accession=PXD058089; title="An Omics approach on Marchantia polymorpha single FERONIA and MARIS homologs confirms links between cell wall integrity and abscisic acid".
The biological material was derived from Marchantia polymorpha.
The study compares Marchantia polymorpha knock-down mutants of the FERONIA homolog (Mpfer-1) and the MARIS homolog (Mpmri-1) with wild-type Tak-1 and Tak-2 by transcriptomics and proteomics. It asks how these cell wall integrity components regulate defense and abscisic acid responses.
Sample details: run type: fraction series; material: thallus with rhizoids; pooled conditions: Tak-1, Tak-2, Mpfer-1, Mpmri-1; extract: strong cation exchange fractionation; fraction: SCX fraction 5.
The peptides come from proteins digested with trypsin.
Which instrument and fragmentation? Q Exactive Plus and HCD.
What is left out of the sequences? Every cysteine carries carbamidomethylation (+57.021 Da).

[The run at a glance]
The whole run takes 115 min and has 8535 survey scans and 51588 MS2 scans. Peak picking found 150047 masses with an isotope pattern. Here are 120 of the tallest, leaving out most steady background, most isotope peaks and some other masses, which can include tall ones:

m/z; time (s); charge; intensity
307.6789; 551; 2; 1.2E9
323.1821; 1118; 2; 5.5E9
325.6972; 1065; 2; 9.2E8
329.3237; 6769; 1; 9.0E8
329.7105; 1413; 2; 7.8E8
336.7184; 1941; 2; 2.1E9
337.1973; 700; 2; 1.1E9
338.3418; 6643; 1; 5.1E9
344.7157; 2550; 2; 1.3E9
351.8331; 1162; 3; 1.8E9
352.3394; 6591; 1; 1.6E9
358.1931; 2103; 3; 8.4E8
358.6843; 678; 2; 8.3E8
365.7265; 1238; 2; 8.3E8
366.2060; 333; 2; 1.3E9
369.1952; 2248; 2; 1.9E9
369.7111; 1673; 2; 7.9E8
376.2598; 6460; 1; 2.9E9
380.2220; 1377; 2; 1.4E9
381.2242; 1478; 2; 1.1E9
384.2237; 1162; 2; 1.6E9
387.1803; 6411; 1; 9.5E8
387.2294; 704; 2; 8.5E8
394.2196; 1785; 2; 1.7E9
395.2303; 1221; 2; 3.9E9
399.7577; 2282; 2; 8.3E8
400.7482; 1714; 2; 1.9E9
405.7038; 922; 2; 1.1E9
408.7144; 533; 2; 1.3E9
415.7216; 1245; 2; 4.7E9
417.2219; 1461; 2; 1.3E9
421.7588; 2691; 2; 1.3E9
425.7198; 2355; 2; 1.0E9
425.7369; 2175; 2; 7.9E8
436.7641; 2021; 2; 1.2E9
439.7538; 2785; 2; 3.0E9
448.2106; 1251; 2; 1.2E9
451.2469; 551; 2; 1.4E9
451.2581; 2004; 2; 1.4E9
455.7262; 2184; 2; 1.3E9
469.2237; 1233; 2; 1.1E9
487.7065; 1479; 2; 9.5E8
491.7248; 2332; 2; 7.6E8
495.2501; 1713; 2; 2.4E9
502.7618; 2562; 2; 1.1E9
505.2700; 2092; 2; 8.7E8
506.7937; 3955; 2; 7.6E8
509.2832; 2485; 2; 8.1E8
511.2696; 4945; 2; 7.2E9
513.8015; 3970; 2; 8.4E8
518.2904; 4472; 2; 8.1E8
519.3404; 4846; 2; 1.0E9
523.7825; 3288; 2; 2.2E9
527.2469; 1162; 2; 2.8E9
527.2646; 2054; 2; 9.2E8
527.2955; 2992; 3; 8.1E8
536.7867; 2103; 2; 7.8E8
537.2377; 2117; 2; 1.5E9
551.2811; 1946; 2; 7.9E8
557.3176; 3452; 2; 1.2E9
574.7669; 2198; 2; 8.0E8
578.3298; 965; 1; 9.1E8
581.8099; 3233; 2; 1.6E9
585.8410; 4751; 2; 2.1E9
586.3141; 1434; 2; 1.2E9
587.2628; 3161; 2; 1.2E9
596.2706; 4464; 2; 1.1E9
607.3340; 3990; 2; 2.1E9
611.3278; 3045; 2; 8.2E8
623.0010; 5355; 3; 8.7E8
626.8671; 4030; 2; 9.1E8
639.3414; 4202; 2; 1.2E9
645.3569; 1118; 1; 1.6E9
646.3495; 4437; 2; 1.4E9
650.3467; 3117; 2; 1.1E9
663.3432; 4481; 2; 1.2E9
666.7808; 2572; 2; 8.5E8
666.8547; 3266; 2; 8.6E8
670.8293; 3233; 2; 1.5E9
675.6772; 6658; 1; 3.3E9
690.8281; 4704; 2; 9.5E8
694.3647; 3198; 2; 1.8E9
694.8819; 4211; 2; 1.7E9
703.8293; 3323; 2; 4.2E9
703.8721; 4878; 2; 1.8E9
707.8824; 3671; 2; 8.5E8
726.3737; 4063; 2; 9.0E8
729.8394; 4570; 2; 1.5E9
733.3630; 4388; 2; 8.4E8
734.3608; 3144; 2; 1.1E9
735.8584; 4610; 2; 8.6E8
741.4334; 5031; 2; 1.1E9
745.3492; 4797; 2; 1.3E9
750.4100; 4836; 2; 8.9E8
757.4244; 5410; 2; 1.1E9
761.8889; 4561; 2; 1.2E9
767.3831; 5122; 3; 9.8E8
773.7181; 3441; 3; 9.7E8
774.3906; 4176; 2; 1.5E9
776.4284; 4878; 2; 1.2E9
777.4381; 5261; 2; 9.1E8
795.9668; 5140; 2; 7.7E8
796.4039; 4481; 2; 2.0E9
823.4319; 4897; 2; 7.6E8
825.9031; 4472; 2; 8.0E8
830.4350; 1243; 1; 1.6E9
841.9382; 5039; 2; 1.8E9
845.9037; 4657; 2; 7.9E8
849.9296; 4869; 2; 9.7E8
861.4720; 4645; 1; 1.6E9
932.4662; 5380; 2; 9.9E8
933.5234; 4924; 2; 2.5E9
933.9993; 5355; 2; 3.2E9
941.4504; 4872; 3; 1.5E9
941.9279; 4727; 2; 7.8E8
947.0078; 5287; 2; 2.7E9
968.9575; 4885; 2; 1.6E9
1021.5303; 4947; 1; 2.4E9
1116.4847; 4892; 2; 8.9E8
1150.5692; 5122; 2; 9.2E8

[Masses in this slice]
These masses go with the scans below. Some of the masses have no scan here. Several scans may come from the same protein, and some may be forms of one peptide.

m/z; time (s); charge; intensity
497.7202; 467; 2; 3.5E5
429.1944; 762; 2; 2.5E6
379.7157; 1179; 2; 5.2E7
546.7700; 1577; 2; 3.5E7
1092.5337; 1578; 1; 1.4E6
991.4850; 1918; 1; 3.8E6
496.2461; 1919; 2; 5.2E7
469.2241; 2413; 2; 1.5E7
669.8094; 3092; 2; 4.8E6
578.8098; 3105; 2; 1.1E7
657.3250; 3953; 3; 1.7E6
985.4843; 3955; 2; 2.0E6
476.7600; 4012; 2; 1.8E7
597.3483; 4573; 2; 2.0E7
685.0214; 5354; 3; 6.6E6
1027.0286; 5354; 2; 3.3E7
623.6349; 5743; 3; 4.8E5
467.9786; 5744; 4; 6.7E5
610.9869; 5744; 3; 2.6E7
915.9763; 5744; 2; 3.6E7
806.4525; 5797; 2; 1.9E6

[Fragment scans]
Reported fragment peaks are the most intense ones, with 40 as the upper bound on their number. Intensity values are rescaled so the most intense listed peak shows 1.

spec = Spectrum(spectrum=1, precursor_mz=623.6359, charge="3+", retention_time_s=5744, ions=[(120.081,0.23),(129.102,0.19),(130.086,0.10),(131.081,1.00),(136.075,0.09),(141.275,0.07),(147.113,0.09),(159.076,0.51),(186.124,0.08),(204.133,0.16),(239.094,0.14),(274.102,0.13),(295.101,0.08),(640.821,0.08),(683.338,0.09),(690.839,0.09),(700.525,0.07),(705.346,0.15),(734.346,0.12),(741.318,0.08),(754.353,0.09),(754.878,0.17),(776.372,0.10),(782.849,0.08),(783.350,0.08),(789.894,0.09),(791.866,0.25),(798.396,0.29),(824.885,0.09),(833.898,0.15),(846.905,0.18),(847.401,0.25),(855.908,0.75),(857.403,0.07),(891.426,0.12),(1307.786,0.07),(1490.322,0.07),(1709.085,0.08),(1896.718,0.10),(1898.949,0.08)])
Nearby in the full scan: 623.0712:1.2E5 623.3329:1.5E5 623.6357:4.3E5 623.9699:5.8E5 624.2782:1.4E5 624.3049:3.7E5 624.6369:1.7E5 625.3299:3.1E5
Candidate: SADSVETALQIAQEALGK, carrying a calcium ion in place of two protons (+37.947 Da) at an undetermined site
Certainty: high, 90%
Source protein: monodehydroascorbate reductase (NADH) (Mp_7g06510, A0AAF6BWS7)
Annotated peaks:
* 131.081 = a2
* 855.908 = y16 2+
* 159.076 = b2
* 798.396 = y15 2+
* 847.401 = y16-NH3 2+
* 129.102 = y1-H2O
* 846.905 = y16-H2O 2+
* 754.878 = y14 2+
* 204.133 = y2
* 705.346 = y13 2+
* 274.102 = b3
* 891.426 = y17 2+
* 130.086 = y1-NH3
* 147.113 = y1
* 186.124 = y2-H2O
* 640.821 = y12 2+

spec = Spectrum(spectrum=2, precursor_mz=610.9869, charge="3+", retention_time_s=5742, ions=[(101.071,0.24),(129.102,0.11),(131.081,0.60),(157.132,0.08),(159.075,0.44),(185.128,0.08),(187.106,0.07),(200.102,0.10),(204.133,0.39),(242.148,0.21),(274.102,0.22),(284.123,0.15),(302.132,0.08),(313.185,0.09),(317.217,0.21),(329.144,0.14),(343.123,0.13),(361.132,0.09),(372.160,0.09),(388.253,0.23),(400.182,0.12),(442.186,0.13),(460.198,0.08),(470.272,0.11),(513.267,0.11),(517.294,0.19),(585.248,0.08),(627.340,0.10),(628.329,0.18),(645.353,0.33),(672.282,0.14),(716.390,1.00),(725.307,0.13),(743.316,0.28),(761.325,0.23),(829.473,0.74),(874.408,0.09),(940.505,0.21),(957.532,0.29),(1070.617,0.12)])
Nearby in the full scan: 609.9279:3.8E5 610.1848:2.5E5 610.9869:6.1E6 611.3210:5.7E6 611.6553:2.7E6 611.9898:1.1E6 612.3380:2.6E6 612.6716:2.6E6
Against scan 1, the neutral mass is about 37.95 Da lighter. Recurring here: that scan's b2, b3 and y2.
Candidate: SADSVETALQIAQEALGK
Certainty: very high, 99%
Source protein: monodehydroascorbate reductase (NADH) (Mp_7g06510, A0AAF6BWS7)
Annotated peaks:
* 716.390 = y7
* 829.473 = y8
* 131.081 = a2
* 159.075 = b2
* 204.133 = y2
* 645.353 = y6
* 957.532 = y9
* 743.316 = b8-H2O
* 101.071 = Imm-Q
* 761.325 = b8
* 388.253 = y4
* 274.102 = b3
* 242.148 = internal-LQ
* 940.505 = y9-NH3
* 317.217 = y3
* 517.294 = y5
* 628.329 = y6-NH3
* 284.123 = internal-DSV-H2O
* 329.144 = internal-AQE
* 672.282 = b7-H2O
* 442.186 = b5-H2O
* 343.123 = b4-H2O
* 1070.617 = y10
* 400.182 = internal-AQEA
* 129.102 = y1-H2O
* 200.102 = internal-AQ
* 627.340 = y6-H2O
* 361.132 = b4
* 313.185 = internal-ALQ
* 874.408 = b9
* 185.128 = internal-AL
* 157.132 = internal-AL-CO
* 460.198 = b5
* 302.132 = internal-DSV
* 187.106 = y2-NH3

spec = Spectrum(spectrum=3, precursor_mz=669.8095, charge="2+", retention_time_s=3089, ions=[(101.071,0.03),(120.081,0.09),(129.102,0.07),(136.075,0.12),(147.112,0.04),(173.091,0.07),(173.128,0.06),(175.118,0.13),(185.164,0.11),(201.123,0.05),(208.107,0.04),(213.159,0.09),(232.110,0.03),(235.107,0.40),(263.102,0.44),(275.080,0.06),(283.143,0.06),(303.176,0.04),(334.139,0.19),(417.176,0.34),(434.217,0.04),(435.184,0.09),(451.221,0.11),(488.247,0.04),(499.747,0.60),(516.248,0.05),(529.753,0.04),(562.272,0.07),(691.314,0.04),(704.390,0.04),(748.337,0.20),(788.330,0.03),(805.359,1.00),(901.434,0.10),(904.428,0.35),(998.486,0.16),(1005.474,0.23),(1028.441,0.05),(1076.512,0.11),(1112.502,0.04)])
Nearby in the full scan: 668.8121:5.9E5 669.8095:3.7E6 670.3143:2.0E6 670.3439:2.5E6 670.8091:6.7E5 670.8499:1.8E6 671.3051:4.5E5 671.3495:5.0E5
Candidate: DFATVGGEQMQR
Certainty: very high, 99%
Source protein: Glycoside hydrolase family 19 catalytic domain-containing protein (AXG93_3569s1050, A0A176WHB3)
Annotated peaks:
* 805.359 = y7
* 263.102 = b2
* 235.107 = a2
* 904.428 = y8
* 417.176 = b4-H2O
* 1005.474 = y9
* 748.337 = y6
* 334.139 = b3
* 175.118 = y1
* 1076.512 = y10
* 435.184 = b4
* 120.081 = Imm-F
* 562.272 = y4
* 173.091 = internal-AT
* 173.128 = internal-TV-CO
* 516.248 = b5-H2O
* 201.123 = internal-TV
* 529.753 = y10-H2O 2+
* 691.314 = y5
* 434.217 = y3
* 303.176 = y2
* 788.330 = y7-NH3
* 101.071 = Imm-Q

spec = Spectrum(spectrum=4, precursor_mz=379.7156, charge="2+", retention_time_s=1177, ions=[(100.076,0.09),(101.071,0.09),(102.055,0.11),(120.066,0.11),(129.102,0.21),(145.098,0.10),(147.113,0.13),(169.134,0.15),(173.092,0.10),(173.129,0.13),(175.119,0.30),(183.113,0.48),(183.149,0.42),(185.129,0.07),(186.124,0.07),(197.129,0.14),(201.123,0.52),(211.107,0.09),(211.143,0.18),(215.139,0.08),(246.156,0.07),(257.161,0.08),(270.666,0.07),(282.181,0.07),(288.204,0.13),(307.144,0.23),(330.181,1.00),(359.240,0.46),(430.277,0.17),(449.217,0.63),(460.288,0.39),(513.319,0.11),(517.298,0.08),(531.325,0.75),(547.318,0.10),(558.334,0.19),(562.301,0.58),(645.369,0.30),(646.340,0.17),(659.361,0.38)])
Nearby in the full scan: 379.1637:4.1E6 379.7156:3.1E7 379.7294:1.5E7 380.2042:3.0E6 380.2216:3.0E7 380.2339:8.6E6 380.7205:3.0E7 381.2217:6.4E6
Candidate: VPLAACK
Certainty: high, 90%
Source protein: Uncharacterized protein (Mp_5g22430, A0AAF6BL43)
Annotated peaks:
* 330.181 = y6 2+
* 449.217 = y4
* 562.301 = y5
* 659.361 = y6
* 307.144 = y2
* 129.102 = y1-H2O
* 169.134 = a2
* 197.129 = b2
* 147.113 = y1
* 282.181 = internal-PLA

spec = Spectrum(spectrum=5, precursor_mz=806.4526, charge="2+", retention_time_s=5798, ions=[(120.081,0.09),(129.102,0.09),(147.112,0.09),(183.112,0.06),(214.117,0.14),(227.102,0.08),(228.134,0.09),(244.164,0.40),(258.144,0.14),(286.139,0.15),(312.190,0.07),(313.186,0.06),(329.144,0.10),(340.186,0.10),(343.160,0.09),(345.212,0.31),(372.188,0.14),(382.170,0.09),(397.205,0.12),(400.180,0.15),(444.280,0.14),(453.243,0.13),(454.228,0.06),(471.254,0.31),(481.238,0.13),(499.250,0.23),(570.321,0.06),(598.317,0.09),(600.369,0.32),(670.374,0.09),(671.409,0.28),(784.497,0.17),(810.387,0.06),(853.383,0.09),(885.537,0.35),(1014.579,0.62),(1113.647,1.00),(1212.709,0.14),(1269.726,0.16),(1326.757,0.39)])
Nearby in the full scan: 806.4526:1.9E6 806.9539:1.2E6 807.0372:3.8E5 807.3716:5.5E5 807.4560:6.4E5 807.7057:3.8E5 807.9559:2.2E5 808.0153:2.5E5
Candidate: DGIGGVVETLAGVVTPK
Certainty: very high, 99%
Source protein: Uncharacterized protein (AXG93_40s1100, A0A176WE93)
Annotated peaks:
* 1113.647 = y11
* 1014.579 = y10
* 244.164 = y2
* 1326.757 = y14
* 885.537 = y9
* 600.369 = y6
* 471.254 = a6
* 345.212 = y3
* 671.409 = y7
* 499.250 = b6
* 784.497 = y8
* 1269.726 = y13
* 286.139 = b3
* 400.180 = b5
* 214.117 = internal-GGV
* 1212.709 = y12
* 444.280 = y4
* 258.144 = a3
* 372.188 = a5
* 481.238 = b6-H2O
* 382.170 = b5-H2O
* 147.112 = y1
* 343.160 = b4
* 228.134 = internal-GIG
* 129.102 = y1-H2O
* 598.317 = b7
* 570.321 = a7
* 313.186 = internal-GGVV

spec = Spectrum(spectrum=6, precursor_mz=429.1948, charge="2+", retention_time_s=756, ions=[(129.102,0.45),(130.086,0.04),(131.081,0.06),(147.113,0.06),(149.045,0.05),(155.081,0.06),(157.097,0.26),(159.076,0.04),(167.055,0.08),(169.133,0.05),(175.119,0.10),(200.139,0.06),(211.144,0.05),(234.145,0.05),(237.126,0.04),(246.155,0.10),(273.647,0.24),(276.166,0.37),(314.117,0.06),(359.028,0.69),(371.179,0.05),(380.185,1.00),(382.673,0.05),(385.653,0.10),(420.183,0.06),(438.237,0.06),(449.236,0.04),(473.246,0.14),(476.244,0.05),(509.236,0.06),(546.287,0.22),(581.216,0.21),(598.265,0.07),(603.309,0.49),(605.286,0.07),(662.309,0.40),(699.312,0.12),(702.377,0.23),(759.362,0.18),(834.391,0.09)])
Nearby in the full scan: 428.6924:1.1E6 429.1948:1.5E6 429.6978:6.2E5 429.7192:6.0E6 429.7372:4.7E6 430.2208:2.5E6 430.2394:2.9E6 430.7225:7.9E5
Candidate: GTTCGFSK
Certainty: high, 85%
Source protein: Glycoside hydrolase family 19 catalytic domain-containing protein (AXG93_3569s1050, A0A176WHB3)
Annotated peaks:
* 129.102 = y1-H2O
* 699.312 = y6
* 598.265 = y5
* 438.237 = y4
* 147.113 = y1
* 131.081 = a2
* 234.145 = y2
* 159.076 = b2
* 130.086 = y1-NH3
Apparently also in the isolation window: VPGETEAR, charge 2, m/z 429.72; its peaks: y1 175.119, y2 246.155, y4 476.244, y5 605.286, y6 662.309, y7 759.362

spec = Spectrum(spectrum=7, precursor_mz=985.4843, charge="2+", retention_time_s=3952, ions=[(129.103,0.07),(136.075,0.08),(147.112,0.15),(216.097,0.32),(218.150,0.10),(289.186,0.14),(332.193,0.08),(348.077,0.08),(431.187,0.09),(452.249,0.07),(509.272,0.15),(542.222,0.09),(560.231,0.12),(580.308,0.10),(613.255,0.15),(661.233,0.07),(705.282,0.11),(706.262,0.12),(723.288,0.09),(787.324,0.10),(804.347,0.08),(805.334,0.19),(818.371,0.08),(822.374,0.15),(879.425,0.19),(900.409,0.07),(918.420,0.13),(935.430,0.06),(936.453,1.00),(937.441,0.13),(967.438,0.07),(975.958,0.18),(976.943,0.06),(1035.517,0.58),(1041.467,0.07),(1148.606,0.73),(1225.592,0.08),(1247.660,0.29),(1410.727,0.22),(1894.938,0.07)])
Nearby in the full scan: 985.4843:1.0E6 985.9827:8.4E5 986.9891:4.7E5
Candidate: NTNTEYVIVGGGNAAGYAAK
Certainty: very high, 99%
Source protein: monodehydroascorbate reductase (NADH) (Mp_7g06510, A0AAF6BWS7)
Annotated peaks:
* 936.453 = y11
* 1148.606 = y13
* 1035.517 = y12
* 216.097 = b2
* 1247.660 = y14
* 1410.727 = y15
* 879.425 = y10
* 805.334 = b7-NH3
* 822.374 = b7
* 147.112 = y1
* 509.272 = y5
* 289.186 = y3
* 918.420 = b8-NH3
* 706.262 = b6-NH3
* 560.231 = b5
* 705.282 = b6-H2O
* 218.150 = y2
* 580.308 = y6
* 542.222 = b5-H2O
* 431.187 = b4
* 723.288 = b6
* 804.347 = b7-H2O
* 136.075 = Imm-Y
* 452.249 = y4
* 129.103 = y1-H2O
* 935.430 = b8

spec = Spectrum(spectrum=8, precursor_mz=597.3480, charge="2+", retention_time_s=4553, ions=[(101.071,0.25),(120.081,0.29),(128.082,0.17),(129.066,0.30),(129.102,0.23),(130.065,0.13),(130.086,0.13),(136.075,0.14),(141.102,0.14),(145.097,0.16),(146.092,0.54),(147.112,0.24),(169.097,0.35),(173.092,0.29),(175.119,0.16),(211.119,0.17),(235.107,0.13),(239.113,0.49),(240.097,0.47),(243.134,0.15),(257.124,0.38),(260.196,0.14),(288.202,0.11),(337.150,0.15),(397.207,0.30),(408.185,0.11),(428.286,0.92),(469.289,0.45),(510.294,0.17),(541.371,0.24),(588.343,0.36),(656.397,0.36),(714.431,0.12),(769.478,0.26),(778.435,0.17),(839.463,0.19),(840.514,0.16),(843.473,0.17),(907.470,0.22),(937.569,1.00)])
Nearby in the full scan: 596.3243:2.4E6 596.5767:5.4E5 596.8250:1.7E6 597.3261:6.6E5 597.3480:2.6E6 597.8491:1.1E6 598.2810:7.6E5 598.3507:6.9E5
Candidate: QQPAIDIPALK
Certainty: very high, 99%
Source protein: monodehydroascorbate reductase (NADH) (Mp_7g06510, A0AAF6BWS7)
Annotated peaks:
* 937.569 = y9
* 428.286 = y4
* 239.113 = b2-H2O
* 240.097 = b2-NH3
* 469.289 = y9 2+
* 257.124 = b2
* 656.397 = y6
* 588.343 = p-H2O 2+
* 169.097 = internal-PA
* 397.207 = internal-PAID
* 769.478 = y7
* 101.071 = a1
* 541.371 = y5
* 147.112 = y1
* 129.102 = y1-H2O
* 510.294 = internal-PAIDI
* 840.514 = y8
* 337.150 = b3-NH3
* 141.102 = internal-PA-CO
* 260.196 = y2
* 130.086 = y1-NH3
* 408.185 = b4-NH3

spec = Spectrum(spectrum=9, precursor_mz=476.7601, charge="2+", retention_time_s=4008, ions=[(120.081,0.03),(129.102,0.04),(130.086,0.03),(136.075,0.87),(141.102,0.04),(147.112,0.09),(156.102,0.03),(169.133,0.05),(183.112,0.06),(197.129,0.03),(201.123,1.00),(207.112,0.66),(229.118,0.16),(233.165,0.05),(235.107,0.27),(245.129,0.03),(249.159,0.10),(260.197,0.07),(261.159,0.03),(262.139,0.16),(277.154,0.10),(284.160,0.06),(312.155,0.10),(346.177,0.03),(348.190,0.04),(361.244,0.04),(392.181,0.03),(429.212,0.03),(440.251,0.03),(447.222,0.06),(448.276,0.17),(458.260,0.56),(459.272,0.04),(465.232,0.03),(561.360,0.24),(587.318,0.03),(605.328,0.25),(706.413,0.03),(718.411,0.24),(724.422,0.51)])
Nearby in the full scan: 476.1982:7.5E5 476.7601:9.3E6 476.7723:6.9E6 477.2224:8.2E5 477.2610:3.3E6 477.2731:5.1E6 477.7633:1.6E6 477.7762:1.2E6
Candidate: AYLFPVDK
Certainty: very high, 99%
Source protein: monodehydroascorbate reductase (NADH) (Mp_7g06510, A0AAF6BWS7)
Annotated peaks:
* 136.075 = Imm-Y
* 207.112 = a2
* 458.260 = y4
* 235.107 = b2
* 605.328 = y5
* 718.411 = y6
* 262.139 = y2
* 249.159 = internal-YL-CO
* 277.154 = internal-YL
* 312.155 = internal-PVD
* 147.112 = y1
* 169.133 = internal-PV-CO
* 233.165 = internal-LF-CO
* 129.102 = y1-H2O
* 348.190 = b3
* 120.081 = Imm-F
* 130.086 = y1-NH3
* 261.159 = internal-LF
* 440.251 = y4-H2O
* 245.129 = internal-FP
* 587.318 = y5-H2O
* 197.129 = internal-PV

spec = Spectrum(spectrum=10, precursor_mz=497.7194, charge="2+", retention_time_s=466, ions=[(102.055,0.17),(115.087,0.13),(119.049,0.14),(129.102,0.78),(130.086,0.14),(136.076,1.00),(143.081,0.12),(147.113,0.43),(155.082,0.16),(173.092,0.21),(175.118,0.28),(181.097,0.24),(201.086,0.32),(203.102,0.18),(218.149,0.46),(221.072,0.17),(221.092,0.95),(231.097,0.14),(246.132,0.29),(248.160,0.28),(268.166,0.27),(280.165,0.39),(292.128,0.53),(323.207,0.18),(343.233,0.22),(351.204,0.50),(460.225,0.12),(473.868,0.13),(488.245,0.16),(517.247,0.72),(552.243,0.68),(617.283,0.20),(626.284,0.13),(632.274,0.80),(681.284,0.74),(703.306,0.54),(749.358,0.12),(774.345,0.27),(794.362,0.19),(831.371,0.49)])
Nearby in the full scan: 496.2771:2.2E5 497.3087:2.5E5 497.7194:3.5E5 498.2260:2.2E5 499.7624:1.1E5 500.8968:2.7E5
Candidate: YGAADGGNGGR
Certainty: very high, 99%
Source protein: OBG-type G domain-containing protein (Mp_5g20920, A0AAF6BKJ7)
Annotated peaks:
* 136.076 = Imm-Y
* 221.092 = b2
* 632.274 = y7
* 517.247 = y6
* 703.306 = y8
* 292.128 = b3
* 831.371 = y10
* 175.118 = y1
* 774.345 = y9
* 115.087 = internal-AA-CO
* 143.081 = internal-AA
* 460.225 = y5

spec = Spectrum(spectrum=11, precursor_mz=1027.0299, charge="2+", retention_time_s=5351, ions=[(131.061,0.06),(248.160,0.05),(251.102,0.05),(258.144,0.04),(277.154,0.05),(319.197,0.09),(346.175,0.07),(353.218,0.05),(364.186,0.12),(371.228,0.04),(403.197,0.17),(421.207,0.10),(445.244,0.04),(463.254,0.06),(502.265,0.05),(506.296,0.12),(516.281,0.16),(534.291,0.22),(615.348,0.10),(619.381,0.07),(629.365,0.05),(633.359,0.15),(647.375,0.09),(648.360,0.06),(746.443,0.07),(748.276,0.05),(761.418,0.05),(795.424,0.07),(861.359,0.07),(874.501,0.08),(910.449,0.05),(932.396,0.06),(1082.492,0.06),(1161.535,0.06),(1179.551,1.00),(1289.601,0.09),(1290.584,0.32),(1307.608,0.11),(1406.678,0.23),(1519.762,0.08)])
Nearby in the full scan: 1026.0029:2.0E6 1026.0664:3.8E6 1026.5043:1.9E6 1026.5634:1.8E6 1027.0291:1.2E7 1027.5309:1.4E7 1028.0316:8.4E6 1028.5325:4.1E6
Candidate: IGLSYLVQPGDDFSEIATK
Certainty: very high, 99%
Source protein: Uncharacterized protein (Mp_5g22430, A0AAF6BL43)
Annotated peaks:
* 1179.551 = y11
* 1290.584 = y12-NH3
* 1406.678 = y13
* 534.291 = b5
* 516.281 = b5-H2O
* 364.186 = internal-LSY
* 506.296 = a5
* 1307.608 = y12
* 421.207 = internal-GLSY
* 319.197 = y3
* 647.375 = b6
* 1289.601 = y12-H2O
* 1519.762 = y14
* 874.501 = b8
* 746.443 = b7
* 619.381 = a6
* 795.424 = y7
* 346.175 = internal-LSY-H2O
* 648.360 = y6
* 1161.535 = y11-H2O
* 1082.492 = y10
* 463.254 = internal-SYLV
* 910.449 = y8
* 629.365 = b6-H2O
* 353.218 = b4-H2O
* 251.102 = internal-SY
* 277.154 = internal-YL
* 248.160 = y2
* 371.228 = b4
* 258.144 = internal-GLS

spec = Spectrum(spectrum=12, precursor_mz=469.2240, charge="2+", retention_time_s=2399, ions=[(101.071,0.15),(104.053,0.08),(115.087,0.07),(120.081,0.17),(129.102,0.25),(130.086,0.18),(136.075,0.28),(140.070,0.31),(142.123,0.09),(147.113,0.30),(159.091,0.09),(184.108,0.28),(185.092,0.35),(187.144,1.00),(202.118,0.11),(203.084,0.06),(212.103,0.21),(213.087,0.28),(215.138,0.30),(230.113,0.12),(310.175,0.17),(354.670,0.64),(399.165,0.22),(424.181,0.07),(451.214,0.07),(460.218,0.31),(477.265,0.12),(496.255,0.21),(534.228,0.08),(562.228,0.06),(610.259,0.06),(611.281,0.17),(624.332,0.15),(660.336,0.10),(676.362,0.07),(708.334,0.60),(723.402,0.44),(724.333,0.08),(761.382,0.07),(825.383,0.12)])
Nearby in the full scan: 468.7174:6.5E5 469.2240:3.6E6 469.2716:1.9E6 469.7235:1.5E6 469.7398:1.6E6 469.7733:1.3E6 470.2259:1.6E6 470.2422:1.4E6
Candidate: QTPDWYK
Certainty: very high, 99%
Source protein: monodehydroascorbate reductase (NADH) (Mp_7g06510, A0AAF6BWS7)
Annotated peaks:
* 354.670 = y5 2+
* 708.334 = y5
* 460.218 = p-H2O 2+
* 147.113 = y1
* 213.087 = b2-NH3
* 136.075 = Imm-Y
* 129.102 = y1-H2O
* 399.165 = internal-PDW
* 212.103 = b2-H2O
* 496.255 = y3
* 130.086 = y1-NH3
* 310.175 = y2
* 611.281 = y4
* 101.071 = a1
* 230.113 = b2
* 202.118 = a2
* 159.091 = Imm-W
* 424.181 = b4-H2O
* 610.259 = b5-H2O
* 562.228 = internal-PDWY

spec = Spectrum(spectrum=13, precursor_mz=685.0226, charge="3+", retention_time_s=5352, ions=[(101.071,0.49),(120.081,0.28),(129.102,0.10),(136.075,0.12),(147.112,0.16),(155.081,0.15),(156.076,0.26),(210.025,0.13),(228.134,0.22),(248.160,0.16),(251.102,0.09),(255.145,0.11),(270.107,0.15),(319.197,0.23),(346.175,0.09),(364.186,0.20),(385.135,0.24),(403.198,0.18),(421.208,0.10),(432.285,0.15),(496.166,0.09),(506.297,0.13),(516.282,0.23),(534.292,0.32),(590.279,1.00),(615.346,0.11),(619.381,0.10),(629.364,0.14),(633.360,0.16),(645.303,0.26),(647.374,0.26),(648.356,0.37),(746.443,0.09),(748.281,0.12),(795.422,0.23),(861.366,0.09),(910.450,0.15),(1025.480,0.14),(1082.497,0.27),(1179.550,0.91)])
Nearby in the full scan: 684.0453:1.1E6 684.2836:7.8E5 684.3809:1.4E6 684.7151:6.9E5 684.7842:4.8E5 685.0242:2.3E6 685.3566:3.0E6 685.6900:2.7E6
The same neutral mass as scan 11, at another charge and at about the same time. Recurring here: that scan's b7, y2, y3, y6, y7, y8, y10 and y11.
Candidate: IGLSYLVQPGDDFSEIATK
Certainty: very high, 99%
Source protein: Uncharacterized protein (Mp_5g22430, A0AAF6BL43)
Annotated peaks:
* 590.279 = y11 2+
* 1179.550 = y11
* 101.071 = Imm-Q
* 648.356 = y6
* 534.292 = b5
* 120.081 = Imm-F
* 1082.497 = y10
* 645.303 = y12-H2O 2+
* 647.374 = b6
* 385.135 = internal-PGDD
* 516.282 = b5-H2O
* 319.197 = y3
* 795.422 = y7
* 228.134 = internal-VQ
* 364.186 = internal-LSY
* 248.160 = y2
* 147.112 = y1
* 155.081 = internal-PG
* 432.285 = y4
* 910.450 = y8
* 270.107 = internal-PGD
* 1025.480 = y9
* 629.364 = b6-H2O
* 506.297 = a5
* 136.075 = Imm-Y
* 421.208 = internal-GLSY
* 129.102 = y1-H2O
* 619.381 = a6
* 746.443 = b7
* 346.175 = internal-LSY-H2O
* 251.102 = internal-SY

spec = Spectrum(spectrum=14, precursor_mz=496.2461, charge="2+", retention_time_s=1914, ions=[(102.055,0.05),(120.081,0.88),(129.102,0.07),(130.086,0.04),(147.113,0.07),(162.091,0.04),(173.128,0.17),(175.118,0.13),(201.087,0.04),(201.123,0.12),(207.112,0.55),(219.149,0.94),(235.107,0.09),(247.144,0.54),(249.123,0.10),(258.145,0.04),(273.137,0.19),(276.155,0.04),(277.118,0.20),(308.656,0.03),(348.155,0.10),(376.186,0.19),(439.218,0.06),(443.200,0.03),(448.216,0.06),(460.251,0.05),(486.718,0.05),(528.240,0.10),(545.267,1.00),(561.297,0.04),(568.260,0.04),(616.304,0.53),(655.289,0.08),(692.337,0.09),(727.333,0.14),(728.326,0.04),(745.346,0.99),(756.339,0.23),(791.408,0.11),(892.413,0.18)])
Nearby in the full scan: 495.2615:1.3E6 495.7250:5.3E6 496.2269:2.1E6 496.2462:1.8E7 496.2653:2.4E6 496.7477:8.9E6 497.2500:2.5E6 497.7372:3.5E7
Candidate: VFEAPGSER
Certainty: very high, 99%
Source protein: monodehydroascorbate reductase (NADH) (Mp_7g06510, A0AAF6BWS7)
Annotated peaks:
* 545.267 = y5
* 745.346 = y7
* 219.149 = a2
* 120.081 = Imm-F
* 247.144 = b2
* 616.304 = y6
* 277.118 = internal-FE
* 273.137 = y5 2+
* 376.186 = b3
* 892.413 = y8
* 727.333 = y7-H2O
* 175.118 = y1
* 249.123 = internal-FE-CO
* 528.240 = y5-NH3
* 348.155 = internal-FEA
* 448.216 = y4
* 102.055 = Imm-E
* 201.087 = internal-EA
* 728.326 = y7-NH3
* 308.656 = y6 2+

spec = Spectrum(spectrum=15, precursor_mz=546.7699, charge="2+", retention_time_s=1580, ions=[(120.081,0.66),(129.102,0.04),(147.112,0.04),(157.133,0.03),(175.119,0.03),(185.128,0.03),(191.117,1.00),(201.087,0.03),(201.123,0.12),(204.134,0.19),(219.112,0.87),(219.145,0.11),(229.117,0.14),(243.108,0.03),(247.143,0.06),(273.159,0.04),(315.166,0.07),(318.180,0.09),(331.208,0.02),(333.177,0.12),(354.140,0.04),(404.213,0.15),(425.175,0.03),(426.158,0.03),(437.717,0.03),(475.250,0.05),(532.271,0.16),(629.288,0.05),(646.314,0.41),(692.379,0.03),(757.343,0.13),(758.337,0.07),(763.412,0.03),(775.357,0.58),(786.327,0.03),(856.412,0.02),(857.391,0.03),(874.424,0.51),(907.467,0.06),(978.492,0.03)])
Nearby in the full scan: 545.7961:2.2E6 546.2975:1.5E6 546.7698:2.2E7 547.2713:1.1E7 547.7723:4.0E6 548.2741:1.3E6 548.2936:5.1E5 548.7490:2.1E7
Candidate: AFVENGAAEGK
Certainty: very high, 99%
Source protein: monodehydroascorbate reductase (NADH) (Mp_7g06510, A0AAF6BWS7)
Annotated peaks:
* 191.117 = a2
* 219.112 = b2
* 120.081 = Imm-F
* 775.357 = y8
* 874.424 = y9
* 646.314 = y7
* 204.134 = y2
* 532.271 = y6
* 404.213 = y4
* 229.117 = internal-VE
* 757.343 = y8-H2O
* 333.177 = y3
* 201.123 = internal-VE-CO
* 318.180 = b3
* 315.166 = y3-H2O
* 758.337 = y8-NH3
* 247.143 = internal-FV
* 629.288 = y7-NH3
* 475.250 = y5
* 129.102 = y1-H2O
* 147.112 = y1
* 437.717 = y9 2+
* 201.087 = internal-AE
* 243.108 = internal-NGA
* 857.391 = y9-NH3
* 856.412 = y9-H2O

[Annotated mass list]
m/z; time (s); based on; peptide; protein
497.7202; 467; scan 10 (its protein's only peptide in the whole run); YGAADGGNGGR; OBG-type G domain-containing protein (A0AAF6BKJ7) (rests on one peptide)
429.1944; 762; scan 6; GTTCGFSK; Glycoside hydrolase family 19 catalytic domain-containing protein (A0A176WHB3)
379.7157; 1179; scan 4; VPLAACK; Uncharacterized protein (A0AAF6BL43)
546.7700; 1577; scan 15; AFVENGAAEGK; monodehydroascorbate reductase (NADH) (A0AAF6BWS7)
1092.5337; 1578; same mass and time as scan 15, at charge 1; AFVENGAAEGK; monodehydroascorbate reductase (NADH) (A0AAF6BWS7)
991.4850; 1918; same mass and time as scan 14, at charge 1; VFEAPGSER; monodehydroascorbate reductase (NADH) (A0AAF6BWS7)
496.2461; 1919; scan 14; VFEAPGSER; monodehydroascorbate reductase (NADH) (A0AAF6BWS7)
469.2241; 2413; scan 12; QTPDWYK; monodehydroascorbate reductase (NADH) (A0AAF6BWS7)
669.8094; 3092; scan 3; DFATVGGEQMQR; Glycoside hydrolase family 19 catalytic domain-containing protein (A0A176WHB3)
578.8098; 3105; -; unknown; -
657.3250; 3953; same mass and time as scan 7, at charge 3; NTNTEYVIVGGGNAAGYAAK; monodehydroascorbate reductase (NADH) (A0AAF6BWS7)
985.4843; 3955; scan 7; NTNTEYVIVGGGNAAGYAAK; monodehydroascorbate reductase (NADH) (A0AAF6BWS7)
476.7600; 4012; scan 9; AYLFPVDK; monodehydroascorbate reductase (NADH) (A0AAF6BWS7)
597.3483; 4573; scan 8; QQPAIDIPALK; monodehydroascorbate reductase (NADH) (A0AAF6BWS7)
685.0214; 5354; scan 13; IGLSYLVQPGDDFSEIATK; Uncharacterized protein (A0AAF6BL43)
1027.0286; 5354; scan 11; IGLSYLVQPGDDFSEIATK; Uncharacterized protein (A0AAF6BL43)
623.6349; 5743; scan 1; SADSVETALQIAQEALGK with a calcium ion in place of two protons (+37.947 Da) (unlocalised); monodehydroascorbate reductase (NADH) (A0AAF6BWS7)
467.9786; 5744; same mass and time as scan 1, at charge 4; SADSVETALQIAQEALGK plus a calcium ion in place of two protons (+37.947 Da), site not determined; monodehydroascorbate reductase (NADH) (A0AAF6BWS7)
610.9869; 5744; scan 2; SADSVETALQIAQEALGK; monodehydroascorbate reductase (NADH) (A0AAF6BWS7)
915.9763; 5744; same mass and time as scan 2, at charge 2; SADSVETALQIAQEALGK; monodehydroascorbate reductase (NADH) (A0AAF6BWS7)
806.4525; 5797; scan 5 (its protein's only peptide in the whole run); DGIGGVVETLAGVVTPK; Uncharacterized protein (A0A176WE93) (rests on one peptide)

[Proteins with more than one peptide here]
- Scans 1, 2, 7, 8, 9, 12, 14 and 15: 7 peptides of monodehydroascorbate reductase (NADH) (Mp_7g06510, A0AAF6BWS7). These scans cover residues 51-81, 101-108, 127-133, 394-402 and 458-486 of its 492 residues.
- Scans 3 and 6: 2 peptides of Glycoside hydrolase family 19 catalytic domain-containing protein (AXG93_3569s1050, A0A176WHB3). These scans cover residues 237-248 and 261-268 of its 444 residues.
- Scans 4, 11 and 13: 2 peptides of Uncharacterized protein (Mp_5g22430, A0AAF6BL43). These scans cover residues 186-204 and 232-238 of its 410 residues.